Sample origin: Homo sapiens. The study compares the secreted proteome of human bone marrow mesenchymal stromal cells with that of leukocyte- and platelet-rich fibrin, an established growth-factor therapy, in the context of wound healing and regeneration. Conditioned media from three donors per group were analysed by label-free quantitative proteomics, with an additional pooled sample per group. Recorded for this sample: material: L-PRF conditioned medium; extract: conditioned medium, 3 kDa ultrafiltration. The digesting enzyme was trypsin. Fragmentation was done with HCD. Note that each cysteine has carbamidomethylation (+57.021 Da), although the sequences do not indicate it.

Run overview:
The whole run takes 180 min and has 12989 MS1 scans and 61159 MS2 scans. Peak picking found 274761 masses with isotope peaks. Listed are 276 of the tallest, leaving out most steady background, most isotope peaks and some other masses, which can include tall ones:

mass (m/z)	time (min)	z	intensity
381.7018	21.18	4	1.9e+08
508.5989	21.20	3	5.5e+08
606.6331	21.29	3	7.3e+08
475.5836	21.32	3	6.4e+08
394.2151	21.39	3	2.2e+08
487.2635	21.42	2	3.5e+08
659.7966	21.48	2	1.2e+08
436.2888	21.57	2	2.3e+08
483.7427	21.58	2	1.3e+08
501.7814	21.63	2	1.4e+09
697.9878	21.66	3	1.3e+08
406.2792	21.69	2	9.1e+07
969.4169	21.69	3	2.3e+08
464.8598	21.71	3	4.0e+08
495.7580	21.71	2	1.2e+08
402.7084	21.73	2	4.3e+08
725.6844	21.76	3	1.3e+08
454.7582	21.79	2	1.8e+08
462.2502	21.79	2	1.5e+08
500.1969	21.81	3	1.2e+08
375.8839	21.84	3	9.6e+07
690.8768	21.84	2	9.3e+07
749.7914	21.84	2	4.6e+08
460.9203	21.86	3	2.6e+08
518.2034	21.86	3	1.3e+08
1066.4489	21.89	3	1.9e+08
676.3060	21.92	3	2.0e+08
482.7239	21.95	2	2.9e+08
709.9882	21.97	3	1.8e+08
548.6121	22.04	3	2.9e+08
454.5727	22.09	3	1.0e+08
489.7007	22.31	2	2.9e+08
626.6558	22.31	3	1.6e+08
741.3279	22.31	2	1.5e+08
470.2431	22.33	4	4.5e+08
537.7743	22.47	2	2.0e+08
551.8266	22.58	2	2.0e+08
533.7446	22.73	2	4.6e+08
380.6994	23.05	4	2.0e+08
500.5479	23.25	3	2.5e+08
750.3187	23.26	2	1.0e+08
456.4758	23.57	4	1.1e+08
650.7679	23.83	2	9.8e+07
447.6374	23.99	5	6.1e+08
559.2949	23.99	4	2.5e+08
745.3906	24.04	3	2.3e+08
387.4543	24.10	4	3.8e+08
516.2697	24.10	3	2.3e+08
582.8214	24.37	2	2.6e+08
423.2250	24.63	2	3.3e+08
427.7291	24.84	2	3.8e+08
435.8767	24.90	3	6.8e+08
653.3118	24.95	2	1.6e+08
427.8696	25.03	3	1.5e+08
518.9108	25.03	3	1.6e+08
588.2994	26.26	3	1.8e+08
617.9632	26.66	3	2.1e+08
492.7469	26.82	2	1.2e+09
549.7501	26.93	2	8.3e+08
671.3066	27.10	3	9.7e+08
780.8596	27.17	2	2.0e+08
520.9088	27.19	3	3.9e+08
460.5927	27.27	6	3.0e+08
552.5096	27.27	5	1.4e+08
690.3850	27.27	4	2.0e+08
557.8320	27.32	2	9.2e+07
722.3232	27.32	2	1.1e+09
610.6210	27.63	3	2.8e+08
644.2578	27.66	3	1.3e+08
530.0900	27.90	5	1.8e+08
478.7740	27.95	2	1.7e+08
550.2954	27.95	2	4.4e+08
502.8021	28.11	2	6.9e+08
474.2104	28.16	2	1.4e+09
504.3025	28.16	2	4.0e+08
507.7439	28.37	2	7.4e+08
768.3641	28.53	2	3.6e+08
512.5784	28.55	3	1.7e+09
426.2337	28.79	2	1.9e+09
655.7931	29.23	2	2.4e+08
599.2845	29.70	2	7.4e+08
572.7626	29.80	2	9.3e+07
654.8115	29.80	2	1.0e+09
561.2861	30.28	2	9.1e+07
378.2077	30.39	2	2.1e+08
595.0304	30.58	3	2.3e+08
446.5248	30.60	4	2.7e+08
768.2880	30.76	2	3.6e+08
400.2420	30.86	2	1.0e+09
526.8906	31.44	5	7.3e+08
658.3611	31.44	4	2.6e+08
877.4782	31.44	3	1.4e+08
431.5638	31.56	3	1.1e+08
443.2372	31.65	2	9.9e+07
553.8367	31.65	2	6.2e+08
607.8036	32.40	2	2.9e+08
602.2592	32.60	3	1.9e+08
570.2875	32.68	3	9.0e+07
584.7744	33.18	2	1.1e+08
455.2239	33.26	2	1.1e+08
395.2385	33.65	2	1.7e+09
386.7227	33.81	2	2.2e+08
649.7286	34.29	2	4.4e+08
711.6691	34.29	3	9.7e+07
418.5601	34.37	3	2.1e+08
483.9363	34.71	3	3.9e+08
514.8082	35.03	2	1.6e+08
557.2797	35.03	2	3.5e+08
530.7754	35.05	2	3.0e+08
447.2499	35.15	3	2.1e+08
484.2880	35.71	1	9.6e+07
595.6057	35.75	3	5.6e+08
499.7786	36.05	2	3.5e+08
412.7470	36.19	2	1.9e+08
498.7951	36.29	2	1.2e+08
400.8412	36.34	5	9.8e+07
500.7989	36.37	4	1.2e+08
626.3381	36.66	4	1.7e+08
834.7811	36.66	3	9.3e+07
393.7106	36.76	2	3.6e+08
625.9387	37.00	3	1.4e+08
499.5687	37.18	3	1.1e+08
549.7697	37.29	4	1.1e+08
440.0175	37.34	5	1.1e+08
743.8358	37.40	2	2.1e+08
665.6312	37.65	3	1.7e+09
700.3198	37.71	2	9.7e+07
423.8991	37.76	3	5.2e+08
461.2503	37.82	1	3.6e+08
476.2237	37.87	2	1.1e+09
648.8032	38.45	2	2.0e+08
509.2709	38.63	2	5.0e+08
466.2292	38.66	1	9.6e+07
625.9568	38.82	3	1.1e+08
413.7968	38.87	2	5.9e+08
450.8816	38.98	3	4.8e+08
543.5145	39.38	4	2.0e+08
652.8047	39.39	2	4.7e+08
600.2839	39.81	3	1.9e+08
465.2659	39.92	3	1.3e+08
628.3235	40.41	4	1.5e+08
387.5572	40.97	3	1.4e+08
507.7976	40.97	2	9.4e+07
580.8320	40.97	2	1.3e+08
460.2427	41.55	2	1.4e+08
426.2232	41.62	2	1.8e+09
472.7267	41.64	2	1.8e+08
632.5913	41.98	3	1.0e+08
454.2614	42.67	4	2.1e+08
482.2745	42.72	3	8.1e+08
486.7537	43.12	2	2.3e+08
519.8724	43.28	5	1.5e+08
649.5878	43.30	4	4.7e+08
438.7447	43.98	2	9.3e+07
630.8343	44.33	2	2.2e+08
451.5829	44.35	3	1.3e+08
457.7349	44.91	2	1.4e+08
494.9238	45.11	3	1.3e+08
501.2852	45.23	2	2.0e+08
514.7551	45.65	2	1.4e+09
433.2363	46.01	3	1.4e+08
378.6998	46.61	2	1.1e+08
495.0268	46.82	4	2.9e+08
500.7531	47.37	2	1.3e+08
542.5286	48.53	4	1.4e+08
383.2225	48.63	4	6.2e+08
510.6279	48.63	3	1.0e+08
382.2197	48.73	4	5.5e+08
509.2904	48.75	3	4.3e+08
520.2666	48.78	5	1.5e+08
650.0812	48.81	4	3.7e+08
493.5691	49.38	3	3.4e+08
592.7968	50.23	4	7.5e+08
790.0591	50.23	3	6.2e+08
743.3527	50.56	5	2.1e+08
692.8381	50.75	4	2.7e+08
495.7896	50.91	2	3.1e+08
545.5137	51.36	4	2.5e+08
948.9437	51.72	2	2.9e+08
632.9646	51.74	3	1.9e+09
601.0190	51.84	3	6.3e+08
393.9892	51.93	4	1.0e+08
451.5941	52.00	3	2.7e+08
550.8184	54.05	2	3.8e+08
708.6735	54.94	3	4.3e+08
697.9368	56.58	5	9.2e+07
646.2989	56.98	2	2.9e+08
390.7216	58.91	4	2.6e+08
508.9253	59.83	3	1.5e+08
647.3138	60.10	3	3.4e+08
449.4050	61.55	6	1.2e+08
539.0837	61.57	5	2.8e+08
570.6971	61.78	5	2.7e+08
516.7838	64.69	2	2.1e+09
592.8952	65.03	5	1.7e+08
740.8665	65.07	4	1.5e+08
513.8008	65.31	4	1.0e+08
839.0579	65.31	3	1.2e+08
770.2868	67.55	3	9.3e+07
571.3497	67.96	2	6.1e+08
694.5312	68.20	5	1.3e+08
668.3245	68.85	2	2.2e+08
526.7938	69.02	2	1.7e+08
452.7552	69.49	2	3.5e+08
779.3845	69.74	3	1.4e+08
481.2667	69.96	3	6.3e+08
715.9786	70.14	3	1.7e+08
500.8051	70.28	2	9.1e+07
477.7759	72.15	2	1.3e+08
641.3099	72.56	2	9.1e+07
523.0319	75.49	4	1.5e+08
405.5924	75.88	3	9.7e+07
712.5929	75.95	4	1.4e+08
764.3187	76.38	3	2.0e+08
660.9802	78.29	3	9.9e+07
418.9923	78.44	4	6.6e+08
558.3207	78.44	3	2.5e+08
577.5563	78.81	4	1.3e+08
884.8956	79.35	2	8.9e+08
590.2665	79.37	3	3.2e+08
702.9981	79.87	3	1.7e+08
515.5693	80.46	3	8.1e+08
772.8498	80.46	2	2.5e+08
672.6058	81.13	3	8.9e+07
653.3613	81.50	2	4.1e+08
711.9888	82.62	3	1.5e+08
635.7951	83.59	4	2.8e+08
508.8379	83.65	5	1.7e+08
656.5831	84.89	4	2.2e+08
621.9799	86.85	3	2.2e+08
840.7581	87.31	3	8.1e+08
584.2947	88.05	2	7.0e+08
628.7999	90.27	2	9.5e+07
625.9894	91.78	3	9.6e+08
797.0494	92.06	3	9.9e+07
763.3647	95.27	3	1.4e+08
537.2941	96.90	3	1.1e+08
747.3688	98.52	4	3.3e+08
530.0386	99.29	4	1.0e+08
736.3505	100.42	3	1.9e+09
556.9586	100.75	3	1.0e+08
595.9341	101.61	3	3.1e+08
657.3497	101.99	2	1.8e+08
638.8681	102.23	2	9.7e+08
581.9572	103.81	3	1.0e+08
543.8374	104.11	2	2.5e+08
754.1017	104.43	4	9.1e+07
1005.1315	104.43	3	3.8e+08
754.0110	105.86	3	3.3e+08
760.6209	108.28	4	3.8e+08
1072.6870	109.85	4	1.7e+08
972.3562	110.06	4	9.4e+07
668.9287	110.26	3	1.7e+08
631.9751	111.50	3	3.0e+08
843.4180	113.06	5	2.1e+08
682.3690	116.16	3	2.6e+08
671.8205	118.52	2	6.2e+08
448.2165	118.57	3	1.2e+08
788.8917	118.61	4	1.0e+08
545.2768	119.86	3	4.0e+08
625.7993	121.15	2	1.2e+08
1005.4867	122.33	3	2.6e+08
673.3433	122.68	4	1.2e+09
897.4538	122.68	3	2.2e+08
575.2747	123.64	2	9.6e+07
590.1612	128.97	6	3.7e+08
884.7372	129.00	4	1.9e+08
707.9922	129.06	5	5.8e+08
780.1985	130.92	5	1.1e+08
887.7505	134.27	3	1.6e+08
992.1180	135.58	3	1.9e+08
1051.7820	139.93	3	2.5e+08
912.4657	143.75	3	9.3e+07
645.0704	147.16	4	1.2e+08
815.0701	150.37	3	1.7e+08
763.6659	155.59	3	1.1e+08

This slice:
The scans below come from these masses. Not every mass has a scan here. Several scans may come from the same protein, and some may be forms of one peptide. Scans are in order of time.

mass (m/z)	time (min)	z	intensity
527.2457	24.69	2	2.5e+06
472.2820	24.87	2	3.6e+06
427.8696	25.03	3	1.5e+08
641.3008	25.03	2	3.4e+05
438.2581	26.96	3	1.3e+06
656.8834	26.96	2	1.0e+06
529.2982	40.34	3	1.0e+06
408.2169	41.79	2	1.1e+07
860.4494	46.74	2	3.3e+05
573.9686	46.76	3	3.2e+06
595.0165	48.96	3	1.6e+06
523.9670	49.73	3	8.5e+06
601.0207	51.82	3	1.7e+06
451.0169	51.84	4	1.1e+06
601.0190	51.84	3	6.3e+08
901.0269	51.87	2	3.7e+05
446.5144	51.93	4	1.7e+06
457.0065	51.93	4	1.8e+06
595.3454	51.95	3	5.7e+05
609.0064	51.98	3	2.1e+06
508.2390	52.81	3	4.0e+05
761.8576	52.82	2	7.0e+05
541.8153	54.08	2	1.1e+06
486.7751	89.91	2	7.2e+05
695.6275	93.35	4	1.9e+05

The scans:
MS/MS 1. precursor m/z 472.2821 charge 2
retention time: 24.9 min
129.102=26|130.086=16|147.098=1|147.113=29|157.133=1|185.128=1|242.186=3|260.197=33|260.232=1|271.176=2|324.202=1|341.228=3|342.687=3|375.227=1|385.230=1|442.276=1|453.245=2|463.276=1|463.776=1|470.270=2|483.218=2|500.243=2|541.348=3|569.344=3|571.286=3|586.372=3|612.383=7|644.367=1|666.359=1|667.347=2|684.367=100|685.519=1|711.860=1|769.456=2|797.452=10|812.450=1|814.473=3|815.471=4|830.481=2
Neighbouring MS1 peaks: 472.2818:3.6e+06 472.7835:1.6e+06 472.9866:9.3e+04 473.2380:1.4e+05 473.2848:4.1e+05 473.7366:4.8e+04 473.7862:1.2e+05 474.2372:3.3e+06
First choice: LAREVDLK
Chance of being right: 0.99
Peak assignments:
129.102 → y1-H2O
130.086 → y1-NH3
147.113 → y1
157.133 → a2
185.128 → b2
242.186 → y2-H2O
260.197 → y2
324.202 → b3-NH3
341.228 → b3
342.687 → b6++
375.227 → y3
442.276 → a4
453.245 → b4-NH3
463.276 → precursor-H2O++
463.776 → precursor-NH3++
470.270 → b4
500.243 → internal REVD
541.348 → a5
569.344 → b5
666.359 → b6-H2O
667.347 → b6-NH3
684.367 → b6
769.456 → a7
797.452 → b7
812.450 → y7-H2O
830.481 → y7

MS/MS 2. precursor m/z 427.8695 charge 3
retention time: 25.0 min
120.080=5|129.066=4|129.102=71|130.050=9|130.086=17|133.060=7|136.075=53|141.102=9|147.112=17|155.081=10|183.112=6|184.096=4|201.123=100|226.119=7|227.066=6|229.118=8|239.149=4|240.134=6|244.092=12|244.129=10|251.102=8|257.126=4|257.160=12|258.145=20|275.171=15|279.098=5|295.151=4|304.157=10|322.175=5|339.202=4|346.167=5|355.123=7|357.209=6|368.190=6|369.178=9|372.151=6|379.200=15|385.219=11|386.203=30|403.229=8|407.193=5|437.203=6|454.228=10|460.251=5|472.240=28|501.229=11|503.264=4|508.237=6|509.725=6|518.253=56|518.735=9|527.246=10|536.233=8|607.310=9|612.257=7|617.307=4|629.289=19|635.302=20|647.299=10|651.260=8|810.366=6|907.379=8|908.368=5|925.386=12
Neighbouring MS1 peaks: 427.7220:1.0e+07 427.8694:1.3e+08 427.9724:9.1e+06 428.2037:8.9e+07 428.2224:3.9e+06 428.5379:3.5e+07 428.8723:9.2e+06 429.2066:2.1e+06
First choice: DLKDYEDQQK
Chance of being right: 0.99
Peak assignments:
129.102 → y1-H2O
130.086 → y1-NH3
136.075 → immonium Y
147.112 → y1
201.123 → a2
229.118 → b2
244.092 → internal DQ
244.129 → internal KD
251.102 → internal DY-CO
257.126 → internal QQ
257.160 → y2-H2O
258.145 → y2-NH3
275.171 → y2
279.098 → internal DY
339.202 → b3-H2O
357.209 → b3
372.151 → internal DQQ
385.219 → y3-H2O
386.203 → y3-NH3
403.229 → y3
407.193 → internal KDY
454.228 → b4-H2O
472.240 → b4
501.229 → y4-NH3
518.253 → y4
518.735 → y8-NH3++
527.246 → y8++
536.233 → internal KDYE
607.310 → a5
629.289 → y5-H2O
635.302 → b5
647.299 → y5
810.366 → y6
907.379 → y7-H2O
908.368 → y7-NH3
925.386 → y7

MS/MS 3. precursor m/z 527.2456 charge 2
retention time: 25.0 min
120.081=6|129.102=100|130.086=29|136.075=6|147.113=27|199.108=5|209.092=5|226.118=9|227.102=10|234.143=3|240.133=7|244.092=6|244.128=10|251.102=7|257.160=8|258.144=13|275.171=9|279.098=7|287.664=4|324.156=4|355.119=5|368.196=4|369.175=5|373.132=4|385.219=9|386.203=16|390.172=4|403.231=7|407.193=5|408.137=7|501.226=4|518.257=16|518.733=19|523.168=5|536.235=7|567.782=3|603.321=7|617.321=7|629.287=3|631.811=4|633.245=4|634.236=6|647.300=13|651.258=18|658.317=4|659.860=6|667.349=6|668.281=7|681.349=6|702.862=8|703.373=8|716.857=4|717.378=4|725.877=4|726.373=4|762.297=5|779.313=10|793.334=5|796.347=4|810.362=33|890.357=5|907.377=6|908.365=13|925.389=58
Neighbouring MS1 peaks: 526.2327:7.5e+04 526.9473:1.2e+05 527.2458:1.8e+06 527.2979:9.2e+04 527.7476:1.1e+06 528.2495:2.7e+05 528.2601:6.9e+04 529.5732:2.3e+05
Relative to scan 2, this peptide measures about 228.11 Da lighter. Recurring here: scan 2's y1, y2, y3, y4, y5, y6 and y7. Moved by the same mass: scan 2's b4 to 244.128 (b2 here), b5 to 407.193 (b3 here).
First choice: KDYEDQQK
Chance of being right: 0.99
Peak assignments:
129.102 → y1-H2O
130.086 → y1-NH3
136.075 → immonium Y
147.113 → y1
226.118 → b2-H2O
227.102 → b2-NH3
244.092 → internal DQ
244.128 → b2
251.102 → internal DY-CO
257.160 → y2-H2O
258.144 → y2-NH3
275.171 → y2
279.098 → internal DY
324.156 → y5++
373.132 → internal EDQ
385.219 → y3-H2O
386.203 → y3-NH3
403.231 → y3
407.193 → b3
408.137 → internal DYE
501.226 → y4-NH3
518.257 → y4
518.733 → precursor-NH3++
523.168 → internal DYED
536.235 → b4
629.287 → y5-H2O
633.245 → b5-H2O
634.236 → b5-NH3
647.300 → y5
651.258 → b5
762.297 → b6-NH3
779.313 → b6
793.334 → y6-NH3
810.362 → y6
890.357 → b7-NH3
907.377 → b7
908.365 → y7-NH3
925.389 → y7

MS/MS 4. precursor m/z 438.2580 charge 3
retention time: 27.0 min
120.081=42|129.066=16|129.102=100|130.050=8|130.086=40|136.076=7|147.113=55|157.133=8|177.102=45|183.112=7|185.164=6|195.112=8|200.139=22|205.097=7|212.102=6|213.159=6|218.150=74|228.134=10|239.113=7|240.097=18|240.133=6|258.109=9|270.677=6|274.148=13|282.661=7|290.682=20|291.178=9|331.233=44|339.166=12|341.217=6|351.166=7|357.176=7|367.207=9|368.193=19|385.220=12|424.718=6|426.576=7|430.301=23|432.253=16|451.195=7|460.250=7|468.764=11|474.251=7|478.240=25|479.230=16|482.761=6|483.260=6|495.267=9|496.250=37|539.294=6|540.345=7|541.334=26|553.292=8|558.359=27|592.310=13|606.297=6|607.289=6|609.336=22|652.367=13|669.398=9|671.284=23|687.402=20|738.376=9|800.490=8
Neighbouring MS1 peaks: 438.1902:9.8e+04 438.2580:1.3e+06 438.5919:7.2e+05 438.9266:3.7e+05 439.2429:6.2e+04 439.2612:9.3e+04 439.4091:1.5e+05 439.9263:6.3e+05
First choice: QQKQLEQVIAK
Chance of being right: 0.99
Peak assignments:
129.102 → y1-H2O
130.086 → y1-NH3
147.113 → y1
185.164 → internal VI-CO
200.139 → y2-H2O
213.159 → internal VI
218.150 → y2
228.134 → internal QV
239.113 → b2-H2O
240.097 → b2-NH3
258.109 → internal EQ
331.233 → y3
339.166 → internal EQV-H2O
341.217 → internal QVI
357.176 → internal EQV
367.207 → b3-H2O
368.193 → b3-NH3
385.220 → b3
430.301 → y4
432.253 → precursor-H2O+++
482.761 → b8-H2O++
483.260 → b8-NH3++
495.267 → b4-H2O
496.250 → b4-NH3
541.334 → y5-NH3
558.359 → y5
609.336 → b5-NH3
669.398 → y6-H2O
687.402 → y6
738.376 → b6-NH3
800.490 → y7

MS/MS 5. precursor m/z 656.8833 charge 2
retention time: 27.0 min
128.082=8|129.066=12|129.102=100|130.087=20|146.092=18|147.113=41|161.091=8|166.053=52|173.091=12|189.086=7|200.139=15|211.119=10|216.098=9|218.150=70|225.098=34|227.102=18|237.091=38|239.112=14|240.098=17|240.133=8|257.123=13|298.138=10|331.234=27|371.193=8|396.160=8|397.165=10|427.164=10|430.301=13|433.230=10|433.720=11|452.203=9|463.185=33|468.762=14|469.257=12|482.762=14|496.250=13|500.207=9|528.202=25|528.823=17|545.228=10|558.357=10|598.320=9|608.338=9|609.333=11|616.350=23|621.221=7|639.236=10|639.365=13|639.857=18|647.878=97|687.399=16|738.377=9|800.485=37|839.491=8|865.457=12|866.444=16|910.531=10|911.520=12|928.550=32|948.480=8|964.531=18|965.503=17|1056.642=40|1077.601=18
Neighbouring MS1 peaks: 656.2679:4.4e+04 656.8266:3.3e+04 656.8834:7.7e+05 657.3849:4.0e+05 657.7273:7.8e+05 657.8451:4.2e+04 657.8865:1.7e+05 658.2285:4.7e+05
Same neutral mass as scan 4, in a different charge state and at about the same time. Shared peaks include that scan's y1, y2, y3, y4, y5, y6 and y7.
First choice: QQKQLEQVIAK
Chance of being right: 0.99
Peak assignments:
129.102 → y1-H2O
130.087 → y1-NH3
147.113 → y1
200.139 → y2-H2O
218.150 → y2
239.112 → b2-H2O
240.098 → b2-NH3
257.123 → b2
331.234 → y3
371.193 → internal QLE
430.301 → y4
433.230 → b7-H2O++
433.720 → b7-NH3++
482.762 → b8-H2O++
496.250 → b4-NH3
528.823 → y9++
558.357 → y5
609.333 → b5-NH3
647.878 → precursor-H2O++
687.399 → y6
738.377 → b6-NH3
800.485 → y7
865.457 → b7-H2O
866.444 → b7-NH3
910.531 → y8-H2O
911.520 → y8-NH3
928.550 → y8
964.531 → b8-H2O
965.503 → b8-NH3
1056.642 → y9
1077.601 → b9-H2O

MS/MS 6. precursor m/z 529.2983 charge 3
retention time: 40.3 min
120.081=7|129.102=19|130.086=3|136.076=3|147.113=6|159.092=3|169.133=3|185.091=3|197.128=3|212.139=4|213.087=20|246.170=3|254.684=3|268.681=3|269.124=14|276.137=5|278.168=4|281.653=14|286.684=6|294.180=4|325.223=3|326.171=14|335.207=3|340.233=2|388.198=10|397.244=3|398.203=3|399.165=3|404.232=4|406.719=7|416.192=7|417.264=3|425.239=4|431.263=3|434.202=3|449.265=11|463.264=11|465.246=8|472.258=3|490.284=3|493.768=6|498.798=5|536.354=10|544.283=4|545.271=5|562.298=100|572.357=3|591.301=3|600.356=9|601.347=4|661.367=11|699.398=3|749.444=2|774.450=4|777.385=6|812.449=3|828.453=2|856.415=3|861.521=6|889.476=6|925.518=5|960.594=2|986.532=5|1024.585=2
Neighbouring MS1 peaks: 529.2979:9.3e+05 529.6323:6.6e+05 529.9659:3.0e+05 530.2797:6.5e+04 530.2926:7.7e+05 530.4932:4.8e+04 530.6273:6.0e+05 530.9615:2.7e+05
First choice: KM[Oxidation]KPVPDLVPGNFK
Chance of being right: 0.99
Peak assignments:
120.081 → immonium F
129.102 → y1-H2O
130.086 → y1-NH3
147.113 → y1
169.133 → internal PV-CO
185.091 → internal PD-CO
197.128 → internal PV
212.139 → b2-CH4SO
213.087 → internal PD
269.124 → internal PGN
276.137 → b2
281.653 → y5++
294.180 → y2
325.223 → internal KPV
326.171 → internal PDL
340.233 → b3-CH4SO
398.203 → b7-NH3++
404.232 → b3
406.719 → b7++
416.192 → internal PGNF
425.239 → internal VPDL
463.264 → b8++
465.246 → y4
472.258 → internal M[Oxidation]KPV
493.768 → y9++
536.354 → b5-CH4SO
545.271 → y5-NH3
562.298 → y5
572.357 → a5
600.356 → b5
661.367 → y6
774.450 → y7
861.521 → b8-CH4SO
889.476 → y8
925.518 → b8
986.532 → y9
1024.585 → b9

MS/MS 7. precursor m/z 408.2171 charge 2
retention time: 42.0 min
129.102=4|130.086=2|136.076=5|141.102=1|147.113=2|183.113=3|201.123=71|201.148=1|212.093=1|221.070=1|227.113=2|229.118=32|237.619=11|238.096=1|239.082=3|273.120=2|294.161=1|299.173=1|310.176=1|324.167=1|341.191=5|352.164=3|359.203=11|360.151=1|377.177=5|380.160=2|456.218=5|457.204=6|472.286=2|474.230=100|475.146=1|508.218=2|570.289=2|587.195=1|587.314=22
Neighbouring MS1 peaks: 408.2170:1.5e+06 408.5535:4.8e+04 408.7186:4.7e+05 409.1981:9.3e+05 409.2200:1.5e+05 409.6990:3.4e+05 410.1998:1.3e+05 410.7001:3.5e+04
First choice: DLLPSRD
Chance of being right: 0.90
Peak assignments:
201.123 → a2
229.118 → b2
237.619 → y4++
273.120 → y2-NH3
294.161 → y5++
341.191 → internal PSR
360.151 → y3-NH3
377.177 → y3
456.218 → y4-H2O
457.204 → y4-NH3
474.230 → y4
570.289 → y5-NH3
587.314 → y5

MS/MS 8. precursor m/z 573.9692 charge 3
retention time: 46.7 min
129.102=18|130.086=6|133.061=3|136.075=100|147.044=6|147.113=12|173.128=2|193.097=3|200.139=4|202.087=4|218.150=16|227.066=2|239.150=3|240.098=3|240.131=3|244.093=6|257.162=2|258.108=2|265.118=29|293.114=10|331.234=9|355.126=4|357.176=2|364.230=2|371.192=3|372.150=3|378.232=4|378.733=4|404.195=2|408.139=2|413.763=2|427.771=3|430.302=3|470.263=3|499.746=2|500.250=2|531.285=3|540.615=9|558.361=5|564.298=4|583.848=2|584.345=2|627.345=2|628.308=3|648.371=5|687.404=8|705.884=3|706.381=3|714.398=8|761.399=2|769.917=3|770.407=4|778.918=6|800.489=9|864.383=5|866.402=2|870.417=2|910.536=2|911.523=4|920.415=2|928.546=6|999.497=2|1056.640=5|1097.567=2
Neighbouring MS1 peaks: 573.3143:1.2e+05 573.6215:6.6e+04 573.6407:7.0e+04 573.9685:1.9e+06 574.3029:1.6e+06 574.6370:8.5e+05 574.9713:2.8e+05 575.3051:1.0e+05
Relative to scan 4, this peptide measures about 407.13 Da heavier. Shared peaks include that scan's y1, y2, y3, y4, y5, y6 and y7.
First choice: YEDQQKQLEQVIAK
Chance of being right: 0.99
Peak assignments:
129.102 → y1-H2O
130.086 → y1-NH3
136.075 → immonium Y
147.113 → y1
200.139 → y2-H2O
218.150 → y2
240.098 → internal EQ-H2O
244.093 → internal DQ
257.162 → internal QK
258.108 → internal EQ
265.118 → a2
293.114 → b2
331.234 → y3
357.176 → internal EQV
371.192 → internal QLE
372.150 → internal DQQ
408.139 → b3
430.302 → y4
470.263 → internal LEQV
500.250 → internal DQQK
558.361 → y5
583.848 → y10-H2O++
584.345 → y10-NH3++
648.371 → y11-NH3++
687.404 → y6
705.884 → y12-NH3++
706.381 → y12-NH3++ 13C
714.398 → y12++
769.917 → y13-H2O++
770.407 → y13-NH3++
778.918 → y13++
800.489 → y7
910.536 → y8-H2O
911.523 → y8-NH3
920.415 → b7
928.546 → y8
1056.640 → y9

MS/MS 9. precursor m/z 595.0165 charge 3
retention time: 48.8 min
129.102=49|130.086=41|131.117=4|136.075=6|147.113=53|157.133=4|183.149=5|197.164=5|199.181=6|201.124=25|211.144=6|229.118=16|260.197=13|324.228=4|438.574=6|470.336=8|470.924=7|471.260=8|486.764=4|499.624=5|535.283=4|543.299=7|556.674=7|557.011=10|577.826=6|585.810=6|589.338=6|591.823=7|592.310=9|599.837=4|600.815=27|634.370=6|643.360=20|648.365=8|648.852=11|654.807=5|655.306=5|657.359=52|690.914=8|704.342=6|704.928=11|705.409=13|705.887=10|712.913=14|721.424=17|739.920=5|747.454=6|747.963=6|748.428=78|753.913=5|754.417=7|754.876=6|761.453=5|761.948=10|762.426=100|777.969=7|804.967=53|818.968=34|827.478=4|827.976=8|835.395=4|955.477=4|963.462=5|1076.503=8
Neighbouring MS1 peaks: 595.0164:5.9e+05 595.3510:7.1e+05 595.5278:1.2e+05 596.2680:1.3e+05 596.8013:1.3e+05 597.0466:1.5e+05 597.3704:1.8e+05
First choice: DLLPSRD[Dehydrated]RQHLPLIK
Chance of being right: 0.45
Not ruled out: DLLPS[Dehydrated]RDRQHLPLIK 0.40
Peak assignments (top candidate):
129.102 → y1-H2O
130.086 → y1-NH3
147.113 → y1
183.149 → internal LP-CO
201.124 → a2
211.144 → internal LP
229.118 → b2
260.197 → y2
324.228 → internal LLP
470.336 → y4
556.674 → y14+++
557.011 → y14+++ 13C
589.338 → precursor-NH3+++
592.310 → b10-NH3++
600.815 → b10++
648.852 → b11-NH3++
657.359 → b11++
705.887 → b12++
712.913 → y12-NH3++
721.424 → y12++
753.913 → b13-NH3++
754.417 → b13-NH3++ 13C
762.426 → b13++
777.969 → y13++
818.968 → b14++

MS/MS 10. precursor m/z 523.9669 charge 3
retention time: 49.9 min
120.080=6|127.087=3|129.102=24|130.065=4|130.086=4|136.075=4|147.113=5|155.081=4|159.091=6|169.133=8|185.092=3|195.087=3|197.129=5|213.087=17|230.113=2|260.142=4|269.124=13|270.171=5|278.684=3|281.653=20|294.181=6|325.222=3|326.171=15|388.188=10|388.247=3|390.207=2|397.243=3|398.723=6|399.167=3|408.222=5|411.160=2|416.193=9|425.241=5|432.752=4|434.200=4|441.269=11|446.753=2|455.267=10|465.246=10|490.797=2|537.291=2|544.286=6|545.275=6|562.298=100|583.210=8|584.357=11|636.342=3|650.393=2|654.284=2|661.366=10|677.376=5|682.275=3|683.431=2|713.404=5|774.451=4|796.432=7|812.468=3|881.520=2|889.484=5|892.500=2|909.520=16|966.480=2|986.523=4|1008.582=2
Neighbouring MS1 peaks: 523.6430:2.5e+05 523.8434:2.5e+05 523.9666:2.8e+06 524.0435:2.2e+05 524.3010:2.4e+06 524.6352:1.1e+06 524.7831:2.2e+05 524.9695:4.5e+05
Relative to scan 6, the neutral mass is about 15.99 Da lighter. Shared peaks include scan 6's y2, y4, y5, y5++, y6, y7, y8 and y9. Moved by the same mass, divided by the ion's charge: scan 6's b2 to 260.142, b5 to 584.357, b7++ to 398.723, b8 to 909.520, b8++ to 455.267.
First choice: KMKPVPDLVPGNFK
Chance of being right: 0.99
Peak assignments:
120.080 → immonium F
127.087 → internal PG-CO
129.102 → y1-H2O
130.086 → y1-NH3
147.113 → y1
155.081 → internal PG
169.133 → internal PV-CO
185.092 → internal PD-CO
197.129 → internal PV
213.087 → internal PD
260.142 → b2
269.124 → internal PGN
281.653 → y5++
294.181 → y2
325.222 → internal KPV
326.171 → internal PDL
390.207 → b7-NH3++
398.723 → b7++
408.222 → y3
416.193 → internal PGNF
425.241 → internal VPDL
446.753 → b8-NH3++
455.267 → b8++
465.246 → y4
545.275 → y5-NH3
562.298 → y5
584.357 → b5
661.366 → y6
774.451 → y7
796.432 → b7
889.484 → y8
892.500 → b8-NH3
909.520 → b8
986.523 → y9
1008.582 → b9

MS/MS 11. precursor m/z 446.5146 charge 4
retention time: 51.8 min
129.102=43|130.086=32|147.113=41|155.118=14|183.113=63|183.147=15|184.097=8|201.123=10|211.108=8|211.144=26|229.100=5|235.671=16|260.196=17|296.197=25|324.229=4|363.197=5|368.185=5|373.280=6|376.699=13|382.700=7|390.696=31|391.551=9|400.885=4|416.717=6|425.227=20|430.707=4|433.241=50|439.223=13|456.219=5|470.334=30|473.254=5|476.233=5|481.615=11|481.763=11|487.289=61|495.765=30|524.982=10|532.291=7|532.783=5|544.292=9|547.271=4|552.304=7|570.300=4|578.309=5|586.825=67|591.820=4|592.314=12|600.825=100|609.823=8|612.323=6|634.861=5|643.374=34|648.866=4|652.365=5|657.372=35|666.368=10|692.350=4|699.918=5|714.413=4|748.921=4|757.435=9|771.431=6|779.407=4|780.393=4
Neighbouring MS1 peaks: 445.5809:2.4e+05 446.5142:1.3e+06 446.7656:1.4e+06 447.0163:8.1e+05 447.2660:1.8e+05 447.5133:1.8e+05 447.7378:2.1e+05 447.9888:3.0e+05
First choice: D[Dehydrated]LLPSRDRQHLPLIK
Chance of being right: 0.55
Not ruled out: DLLPSRD[Dehydrated]RQHLPLIK 0.15; DLLPS[Dehydrated]RDRQHLPLIK 0.15
Peak assignments (top candidate):
129.102 → y1-H2O
130.086 → y1-NH3
147.113 → y1
183.113 → a2
211.108 → b2
211.144 → internal LP
235.671 → y4++
260.196 → y2
296.197 → a3
324.229 → internal LLP
373.280 → y3
400.885 → b10+++
456.219 → internal PSRD
470.334 → y4
487.289 → y12+++
524.982 → y13+++
532.291 → b9++
600.825 → b10++
612.323 → internal PSRDR
779.407 → b7

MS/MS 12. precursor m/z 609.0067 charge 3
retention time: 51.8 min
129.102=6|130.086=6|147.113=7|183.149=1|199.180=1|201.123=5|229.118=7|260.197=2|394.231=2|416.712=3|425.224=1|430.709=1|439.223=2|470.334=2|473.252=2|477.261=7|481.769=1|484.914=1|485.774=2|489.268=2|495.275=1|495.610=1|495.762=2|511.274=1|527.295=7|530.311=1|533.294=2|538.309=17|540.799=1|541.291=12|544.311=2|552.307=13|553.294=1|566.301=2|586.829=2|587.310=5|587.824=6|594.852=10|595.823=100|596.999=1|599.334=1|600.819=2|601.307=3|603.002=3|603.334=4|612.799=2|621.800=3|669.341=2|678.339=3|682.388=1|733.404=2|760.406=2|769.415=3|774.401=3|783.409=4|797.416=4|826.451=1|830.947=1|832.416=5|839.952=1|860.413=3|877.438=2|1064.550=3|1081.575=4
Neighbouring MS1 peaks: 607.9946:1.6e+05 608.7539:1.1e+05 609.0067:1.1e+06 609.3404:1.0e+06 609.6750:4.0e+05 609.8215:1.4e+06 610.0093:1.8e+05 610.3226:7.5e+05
First choice: no reliable match

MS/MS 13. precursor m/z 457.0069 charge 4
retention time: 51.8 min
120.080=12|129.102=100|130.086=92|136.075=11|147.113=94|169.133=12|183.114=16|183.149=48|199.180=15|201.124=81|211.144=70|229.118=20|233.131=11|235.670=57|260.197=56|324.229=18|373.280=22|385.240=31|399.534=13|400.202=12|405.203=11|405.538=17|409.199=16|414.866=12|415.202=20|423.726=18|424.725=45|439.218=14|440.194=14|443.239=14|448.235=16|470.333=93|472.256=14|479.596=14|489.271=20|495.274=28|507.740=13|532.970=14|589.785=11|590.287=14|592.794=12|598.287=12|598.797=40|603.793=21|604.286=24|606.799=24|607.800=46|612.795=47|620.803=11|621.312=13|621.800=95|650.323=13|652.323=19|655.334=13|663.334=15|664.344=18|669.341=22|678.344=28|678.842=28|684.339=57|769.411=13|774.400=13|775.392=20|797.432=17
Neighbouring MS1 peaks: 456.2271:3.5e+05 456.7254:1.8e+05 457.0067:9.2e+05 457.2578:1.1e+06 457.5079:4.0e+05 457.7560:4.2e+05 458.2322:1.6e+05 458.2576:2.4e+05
First choice: DLLPSRDRQHLPLIK + an aluminium ion in place of three protons (+23.958 Da) (site open)
Chance of being right: 0.90
Peak assignments:
129.102 → y1-H2O
130.086 → y1-NH3
147.113 → y1
183.149 → internal LP-CO
201.124 → a2
211.144 → internal LP
229.118 → b2
235.670 → y4++
260.197 → y2
324.229 → internal LLP
373.280 → y3
414.866 → b10+++
470.333 → y4
495.274 → y12+++
532.970 → y13+++
612.795 → b10-H2O++
621.800 → b10++
669.341 → b11-H2O++
678.344 → b11++
678.842 → b11++ 13C
774.400 → b13-H2O++

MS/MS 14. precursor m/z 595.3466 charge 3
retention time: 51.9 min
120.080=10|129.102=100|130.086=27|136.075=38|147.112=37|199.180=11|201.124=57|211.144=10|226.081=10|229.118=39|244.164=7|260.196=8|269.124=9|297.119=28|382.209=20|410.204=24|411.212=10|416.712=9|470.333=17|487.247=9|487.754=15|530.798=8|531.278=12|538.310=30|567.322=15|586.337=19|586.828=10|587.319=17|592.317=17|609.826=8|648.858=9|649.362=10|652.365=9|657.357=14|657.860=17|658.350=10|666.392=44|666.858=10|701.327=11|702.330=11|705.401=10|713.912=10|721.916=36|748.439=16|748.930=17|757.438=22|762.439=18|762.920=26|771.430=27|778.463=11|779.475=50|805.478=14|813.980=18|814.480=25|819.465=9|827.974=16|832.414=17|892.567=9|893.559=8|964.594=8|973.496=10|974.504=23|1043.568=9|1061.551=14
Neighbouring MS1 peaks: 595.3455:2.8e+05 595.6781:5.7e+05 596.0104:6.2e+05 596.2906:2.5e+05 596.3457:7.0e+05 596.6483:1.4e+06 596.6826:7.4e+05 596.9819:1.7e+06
First choice: DLLPSRDRQ[Ammonia-loss]HLPLIK
Chance of being right: 0.30
Peak assignments:
129.102 → y1-H2O
130.086 → y1-NH3
147.112 → y1
201.124 → a2
229.118 → b2
260.196 → y2
470.333 → y4
657.860 → b11++
721.916 → y12++
762.920 → b13++
778.463 → y13++
814.480 → y7-NH3
819.465 → b14++

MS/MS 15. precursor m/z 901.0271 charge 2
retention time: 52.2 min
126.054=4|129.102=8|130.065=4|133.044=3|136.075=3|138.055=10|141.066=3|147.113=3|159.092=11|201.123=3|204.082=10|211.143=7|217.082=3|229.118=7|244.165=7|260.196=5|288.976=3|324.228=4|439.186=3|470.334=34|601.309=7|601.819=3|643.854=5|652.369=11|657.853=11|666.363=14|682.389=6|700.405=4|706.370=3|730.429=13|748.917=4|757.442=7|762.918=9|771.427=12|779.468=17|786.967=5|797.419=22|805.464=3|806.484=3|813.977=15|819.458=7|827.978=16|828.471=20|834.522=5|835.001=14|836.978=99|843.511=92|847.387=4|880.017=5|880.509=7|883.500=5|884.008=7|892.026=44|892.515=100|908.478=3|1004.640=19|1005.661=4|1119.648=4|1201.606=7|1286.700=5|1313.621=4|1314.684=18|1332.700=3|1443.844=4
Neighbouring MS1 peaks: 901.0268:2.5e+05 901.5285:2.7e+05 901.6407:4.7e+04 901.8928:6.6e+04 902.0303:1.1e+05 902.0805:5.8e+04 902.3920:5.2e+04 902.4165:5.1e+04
Against scan 13, the neutral mass is about 23.96 Da lighter. The peaks in common include scan 13's b2, y1, y2 and y4. Shifted by that mass, divided by the ion's charge: that scan's b11++ to 666.363.
First choice: DLLPSRDRQHLPLIK
Chance of being right: 0.99
Peak assignments:
129.102 → y1-H2O
147.113 → y1
201.123 → a2
211.143 → internal LP
229.118 → b2
260.196 → y2
324.228 → internal LLP
470.334 → y4
601.309 → b10-NH3++
657.853 → b11-NH3++
666.363 → b11++
682.389 → b6
706.370 → b12-NH3++
730.429 → y12++
762.918 → b13-NH3++
771.427 → b13++
786.967 → y13++
797.419 → b7
819.458 → b14-NH3++
827.978 → b14++
835.001 → y14-NH3++
843.511 → y14++
892.026 → precursor-H2O++
892.515 → precursor-NH3++
1004.640 → y8
1119.648 → y9
1201.606 → b10-NH3
1314.684 → b11-NH3

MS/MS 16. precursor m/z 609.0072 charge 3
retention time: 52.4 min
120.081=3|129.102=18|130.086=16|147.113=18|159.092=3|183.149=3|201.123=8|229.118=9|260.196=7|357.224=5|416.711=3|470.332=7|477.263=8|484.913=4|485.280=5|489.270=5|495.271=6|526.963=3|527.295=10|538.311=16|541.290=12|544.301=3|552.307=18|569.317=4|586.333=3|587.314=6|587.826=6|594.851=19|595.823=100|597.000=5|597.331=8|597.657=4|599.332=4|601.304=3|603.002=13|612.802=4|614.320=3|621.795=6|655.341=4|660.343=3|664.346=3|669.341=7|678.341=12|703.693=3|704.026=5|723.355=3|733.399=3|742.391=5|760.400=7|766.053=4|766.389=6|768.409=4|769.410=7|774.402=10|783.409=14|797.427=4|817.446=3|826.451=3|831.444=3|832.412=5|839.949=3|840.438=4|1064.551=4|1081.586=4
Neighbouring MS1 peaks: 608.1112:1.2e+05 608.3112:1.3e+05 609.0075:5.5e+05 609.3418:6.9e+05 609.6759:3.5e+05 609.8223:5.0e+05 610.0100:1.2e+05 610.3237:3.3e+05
Same neutral mass and time as scan 13, whose b2, b10++, b11++, y2, y4 and y12+++ recur. So this is probably the same peptide, though this scan can't settle it alone.
First choice: no peptide assigned

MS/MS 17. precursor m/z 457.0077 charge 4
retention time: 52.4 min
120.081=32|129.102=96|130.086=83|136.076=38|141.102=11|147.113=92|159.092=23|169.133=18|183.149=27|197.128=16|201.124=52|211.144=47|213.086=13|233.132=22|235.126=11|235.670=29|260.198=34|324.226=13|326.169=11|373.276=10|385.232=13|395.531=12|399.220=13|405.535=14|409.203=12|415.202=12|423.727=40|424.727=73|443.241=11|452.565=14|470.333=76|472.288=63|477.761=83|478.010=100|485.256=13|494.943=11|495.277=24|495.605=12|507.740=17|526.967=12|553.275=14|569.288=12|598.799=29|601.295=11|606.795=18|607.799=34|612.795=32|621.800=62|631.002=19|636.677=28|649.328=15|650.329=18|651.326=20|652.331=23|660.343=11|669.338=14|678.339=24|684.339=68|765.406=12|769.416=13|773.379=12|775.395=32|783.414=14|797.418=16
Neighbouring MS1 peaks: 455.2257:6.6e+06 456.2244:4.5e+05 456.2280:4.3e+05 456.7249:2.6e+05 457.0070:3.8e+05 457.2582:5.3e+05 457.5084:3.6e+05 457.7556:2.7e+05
The same precursor as scan 13. Recurring here: scan 13's b10++, b11++, y1, y2, y3, y4, y4++ and y12+++.
First choice: DLLPSRDRQHLPLIK with an aluminium ion in place of three protons (+23.958 Da); the site is not settled
Chance of being right: 0.90
Peak assignments:
129.102 → y1-H2O
130.086 → y1-NH3
147.113 → y1
201.124 → a2
235.670 → y4++
260.198 → y2
324.226 → internal LLP
373.276 → y3
452.565 → b11+++
470.333 → y4
495.277 → y12+++
553.275 → b9++
612.795 → b10-H2O++
621.800 → b10++
669.338 → b11-H2O++
678.339 → b11++
783.414 → b13++

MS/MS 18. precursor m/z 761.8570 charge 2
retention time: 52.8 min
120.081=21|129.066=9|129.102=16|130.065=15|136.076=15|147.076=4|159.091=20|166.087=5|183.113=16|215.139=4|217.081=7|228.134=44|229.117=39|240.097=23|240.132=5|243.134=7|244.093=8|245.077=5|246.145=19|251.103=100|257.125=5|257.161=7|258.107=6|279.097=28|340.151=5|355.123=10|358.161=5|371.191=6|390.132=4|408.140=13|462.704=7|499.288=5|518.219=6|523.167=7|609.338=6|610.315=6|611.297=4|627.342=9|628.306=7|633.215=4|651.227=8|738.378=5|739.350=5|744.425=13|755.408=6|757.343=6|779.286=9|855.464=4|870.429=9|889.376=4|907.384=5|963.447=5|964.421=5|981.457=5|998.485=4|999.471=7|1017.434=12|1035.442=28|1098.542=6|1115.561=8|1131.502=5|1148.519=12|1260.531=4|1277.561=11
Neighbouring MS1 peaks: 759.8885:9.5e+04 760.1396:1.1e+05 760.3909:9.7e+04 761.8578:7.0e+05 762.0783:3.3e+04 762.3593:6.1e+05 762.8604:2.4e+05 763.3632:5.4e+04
First choice: DYEDQQKQLEQV
Chance of being right: 0.99
Peak assignments:
136.076 → immonium Y
215.139 → internal LE-CO
217.081 → internal ED-CO
228.134 → y2-H2O
229.117 → y2-NH3
240.097 → internal EQ-H2O
243.134 → internal LE
244.093 → internal DQ
245.077 → internal ED
246.145 → y2
251.103 → a2
257.125 → internal QQ
257.161 → internal QK
258.107 → internal EQ
279.097 → b2
358.161 → y3-NH3
371.191 → internal QLE
390.132 → b3-H2O
408.140 → b3
499.288 → internal KQLE
518.219 → b8++
523.167 → b4
633.215 → b5-H2O
651.227 → b5
744.425 → y6
779.286 → b6
855.464 → y7-NH3
889.376 → b7-H2O
907.384 → b7
1017.434 → b8-H2O
1035.442 → b8
1098.542 → y9-NH3
1115.561 → y9
1131.502 → b9-NH3
1148.519 → b9
1260.531 → b10-NH3
1277.561 → b10

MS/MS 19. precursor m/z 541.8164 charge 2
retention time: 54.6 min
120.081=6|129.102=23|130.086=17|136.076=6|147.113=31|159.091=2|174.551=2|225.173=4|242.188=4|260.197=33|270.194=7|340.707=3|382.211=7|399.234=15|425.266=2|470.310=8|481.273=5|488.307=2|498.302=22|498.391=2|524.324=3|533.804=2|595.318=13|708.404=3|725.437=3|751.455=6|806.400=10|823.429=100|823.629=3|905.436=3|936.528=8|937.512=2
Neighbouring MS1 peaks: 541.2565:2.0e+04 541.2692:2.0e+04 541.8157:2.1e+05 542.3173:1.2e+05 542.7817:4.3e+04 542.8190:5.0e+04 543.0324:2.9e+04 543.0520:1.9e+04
First choice: RLEVD[Dehydrated]IDIK
Chance of being right: 0.90
Peak assignments:
129.102 → y1-H2O
130.086 → y1-NH3
147.113 → y1
242.188 → y2-H2O
260.197 → y2
270.194 → b2
382.211 → b3-NH3
399.234 → b3
470.310 → a4
481.273 → b4-NH3
488.307 → y4
498.302 → b4
595.318 → b5
708.404 → b6
806.400 → b7-NH3
823.429 → b7

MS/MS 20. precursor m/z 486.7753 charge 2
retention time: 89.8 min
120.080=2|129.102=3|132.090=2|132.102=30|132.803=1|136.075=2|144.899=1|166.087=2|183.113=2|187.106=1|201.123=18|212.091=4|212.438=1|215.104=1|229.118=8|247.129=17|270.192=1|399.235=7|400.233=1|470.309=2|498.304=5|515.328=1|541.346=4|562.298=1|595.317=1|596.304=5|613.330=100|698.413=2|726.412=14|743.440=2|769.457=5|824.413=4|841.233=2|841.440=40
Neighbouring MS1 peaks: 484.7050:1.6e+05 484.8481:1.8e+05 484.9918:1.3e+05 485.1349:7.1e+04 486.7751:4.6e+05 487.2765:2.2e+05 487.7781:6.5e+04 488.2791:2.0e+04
Against scan 19, the neutral mass is about 110.08 Da lighter. Shared peaks include scan 19's b2, b3 and b4.
First choice: RLEVDIDI
Chance of being right: 0.90
Peak assignments:
132.102 → y1
187.106 → internal VD-CO
215.104 → internal VD
229.118 → y2-H2O
247.129 → y2
270.192 → b2
399.235 → b3
470.309 → a4
498.304 → b4
595.317 → b5-H2O
596.304 → b5-NH3
613.330 → b5
726.412 → b6
824.413 → b7-NH3
841.440 → b7

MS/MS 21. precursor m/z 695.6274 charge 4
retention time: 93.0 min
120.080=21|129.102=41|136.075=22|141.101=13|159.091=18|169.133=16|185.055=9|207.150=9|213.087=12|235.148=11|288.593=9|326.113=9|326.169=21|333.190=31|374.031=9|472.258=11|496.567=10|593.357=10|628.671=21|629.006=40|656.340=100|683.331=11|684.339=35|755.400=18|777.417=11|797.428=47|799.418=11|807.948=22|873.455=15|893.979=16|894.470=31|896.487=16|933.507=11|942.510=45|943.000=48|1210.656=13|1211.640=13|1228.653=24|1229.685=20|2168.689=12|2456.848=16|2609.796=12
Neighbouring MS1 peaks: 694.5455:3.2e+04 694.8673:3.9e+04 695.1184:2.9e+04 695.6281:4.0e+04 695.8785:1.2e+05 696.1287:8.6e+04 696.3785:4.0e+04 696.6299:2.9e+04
First choice: M[Oxidation]KPVPDLVPGN[Deamidated]FKSQLQKVPPEWK
Chance of being right: 0.85
Peak assignments:
120.080 → immonium F
129.102 → y1-H2O
159.091 → immonium W
213.087 → internal PD
326.169 → internal PDL
333.190 → y2
472.258 → b4
628.671 → y16+++
629.006 → y16+++ 13C
656.340 → y5
684.339 → b6
755.400 → y6
797.428 → b7
807.948 → y13++
893.979 → y15++
896.487 → b8
933.507 → y16-H2O++
942.510 → y16++

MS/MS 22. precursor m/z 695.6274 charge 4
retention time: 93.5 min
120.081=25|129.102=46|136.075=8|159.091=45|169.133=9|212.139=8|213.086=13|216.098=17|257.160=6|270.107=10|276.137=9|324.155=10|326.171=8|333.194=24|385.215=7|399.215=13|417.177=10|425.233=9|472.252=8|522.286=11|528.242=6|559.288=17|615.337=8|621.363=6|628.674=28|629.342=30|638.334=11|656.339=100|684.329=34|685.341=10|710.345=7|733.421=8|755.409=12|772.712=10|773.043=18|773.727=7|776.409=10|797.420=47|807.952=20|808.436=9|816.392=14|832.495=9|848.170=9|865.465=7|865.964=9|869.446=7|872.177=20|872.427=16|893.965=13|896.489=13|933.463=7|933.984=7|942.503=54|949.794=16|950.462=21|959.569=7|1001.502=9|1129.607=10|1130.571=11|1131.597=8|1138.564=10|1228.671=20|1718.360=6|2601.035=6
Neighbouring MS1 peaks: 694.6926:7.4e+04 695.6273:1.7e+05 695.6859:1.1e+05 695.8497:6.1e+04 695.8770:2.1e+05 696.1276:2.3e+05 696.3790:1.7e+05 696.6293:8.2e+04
The same precursor as scan 21. Shared peaks include that scan's b8, y2, y5, y6, y13++, y15++, y16++ and y16+++.
First choice: M[Oxidation]KPVPDLVPGN[Deamidated]FKSQLQKVPPEWK
Chance of being right: 0.85
Not ruled out: M[Oxidation]KPVPDLVPGNFKSQ[Deamidated]LQKVPPEWK 0.05; M[Oxidation]KPVPDLVPGNFKSQLQ[Deamidated]KVPPEWK 0.05
Peak assignments (top candidate):
120.081 → immonium F
129.102 → y1-H2O
159.091 → immonium W
212.139 → b2-CH4SO
213.086 → internal PD
216.098 → internal SQ
257.160 → internal QK
270.107 → internal PGN[Deamidated]
276.137 → b2
324.155 → internal PPE
326.171 → internal PDL
333.194 → y2
399.215 → b7++
417.177 → internal PGN[Deamidated]F
472.252 → b4
559.288 → y4
621.363 → internal PVPDLV
628.674 → y16+++
638.334 → y5-H2O
656.339 → y5
684.329 → b6
733.421 → b7-CH4SO
755.409 → y6
797.420 → b7
807.952 → y13++
832.495 → b8-CH4SO
865.465 → y14++
865.964 → y14++ 13C
893.965 → y15++
896.489 → b8
933.984 → y16-NH3++
942.503 → y16++

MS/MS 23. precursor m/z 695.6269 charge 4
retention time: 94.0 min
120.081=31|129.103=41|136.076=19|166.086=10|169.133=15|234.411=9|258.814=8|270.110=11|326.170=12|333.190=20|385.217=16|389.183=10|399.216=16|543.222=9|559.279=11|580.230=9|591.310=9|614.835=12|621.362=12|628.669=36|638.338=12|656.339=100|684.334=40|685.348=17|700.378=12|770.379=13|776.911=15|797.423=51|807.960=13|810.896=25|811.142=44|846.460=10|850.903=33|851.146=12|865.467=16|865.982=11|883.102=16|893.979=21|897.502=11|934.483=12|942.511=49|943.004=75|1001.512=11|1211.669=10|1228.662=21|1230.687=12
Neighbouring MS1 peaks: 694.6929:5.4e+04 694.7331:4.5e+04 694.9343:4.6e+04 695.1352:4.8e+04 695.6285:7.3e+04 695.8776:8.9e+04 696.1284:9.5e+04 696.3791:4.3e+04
Same precursor as scan 21. The peaks in common include scan 21's b6, b7, y2, y5, y13++, y15++, y16++ and y16+++.
First choice: M[Oxidation]KPVPDLVPGN[Deamidated]FKSQLQKVPPEWK
Chance of being right: 0.75
Not ruled out: M[Oxidation]KPVPDLVPGNFKSQLQ[Deamidated]KVPPEWK 0.05; M[Oxidation]KPVPDLVPGNFKSQ[Deamidated]LQKVPPEWK 0.05
Peak assignments (top candidate):
120.081 → immonium F
129.103 → y1-H2O
270.110 → internal PGN[Deamidated]
326.170 → internal PDL
333.190 → y2
399.216 → b7++
559.279 → y4
621.362 → internal PVPDLV
628.669 → y16+++
638.338 → y5-H2O
656.339 → y5
684.334 → b6
797.423 → b7
807.960 → y13++
865.467 → y14++
893.979 → y15++
942.511 → y16++

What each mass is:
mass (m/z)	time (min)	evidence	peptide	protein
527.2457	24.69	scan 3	KDYEDQQK	FGA
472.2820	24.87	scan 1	LAREVDLK	FGA
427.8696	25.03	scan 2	DLKDYEDQQK	FGA
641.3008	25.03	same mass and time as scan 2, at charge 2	DLKDYEDQQK	FGA
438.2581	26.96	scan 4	QQKQLEQVIAK	FGA
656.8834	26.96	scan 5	QQKQLEQVIAK	FGA
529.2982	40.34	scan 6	KM[Oxidation]KPVPDLVPGNFK	FGA
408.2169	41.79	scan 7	DLLPSRD	FGA (or a close relative)
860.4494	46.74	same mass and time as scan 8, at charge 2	YEDQQKQLEQVIAK	FGA
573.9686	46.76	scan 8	YEDQQKQLEQVIAK	FGA
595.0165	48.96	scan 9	DLLPSRD[Dehydrated]RQHLPLIK (site uncertain)	FGA
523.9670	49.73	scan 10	KMKPVPDLVPGNFK	FGA
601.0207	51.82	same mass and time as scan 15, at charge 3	DLLPSRDRQHLPLIK	FGA
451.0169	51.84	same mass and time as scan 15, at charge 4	DLLPSRDRQHLPLIK	FGA
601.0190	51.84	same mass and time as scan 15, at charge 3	DLLPSRDRQHLPLIK	FGA
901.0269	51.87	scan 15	DLLPSRDRQHLPLIK	FGA
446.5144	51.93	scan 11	D[Dehydrated]LLPSRDRQHLPLIK (site uncertain)	FGA
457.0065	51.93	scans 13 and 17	DLLPSRDRQHLPLIK with an aluminium ion in place of three protons (+23.958 Da); the site is not settled	FGA
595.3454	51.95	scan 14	DLLPSRDRQ[Ammonia-loss]HLPLIK (only a guess)	FGA, if the peptide is right
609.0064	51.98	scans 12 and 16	not assigned	-
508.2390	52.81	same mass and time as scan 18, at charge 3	DYEDQQKQLEQV	FGA
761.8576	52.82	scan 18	DYEDQQKQLEQV	FGA
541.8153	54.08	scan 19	RLEVD[Dehydrated]IDIK	FGA
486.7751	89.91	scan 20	RLEVDIDI	FGA
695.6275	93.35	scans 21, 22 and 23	M[Oxidation]KPVPDLVPGN[Deamidated]FKSQLQKVPPEWK	FGA

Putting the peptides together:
- Scans 1, 2, 3, 4, 5, 6, 7, 8, 9, 10, 11, 13, 15, 17, 18, 19, 20, 21, 22 and 23: 12 peptides of Fibrinogen alpha chain (FGA, P02671). These scans cover residues 168-176 and 188-249 of its 866 residues. 1 of the peptides could also come from a close relative. Scan 14 may belong here too.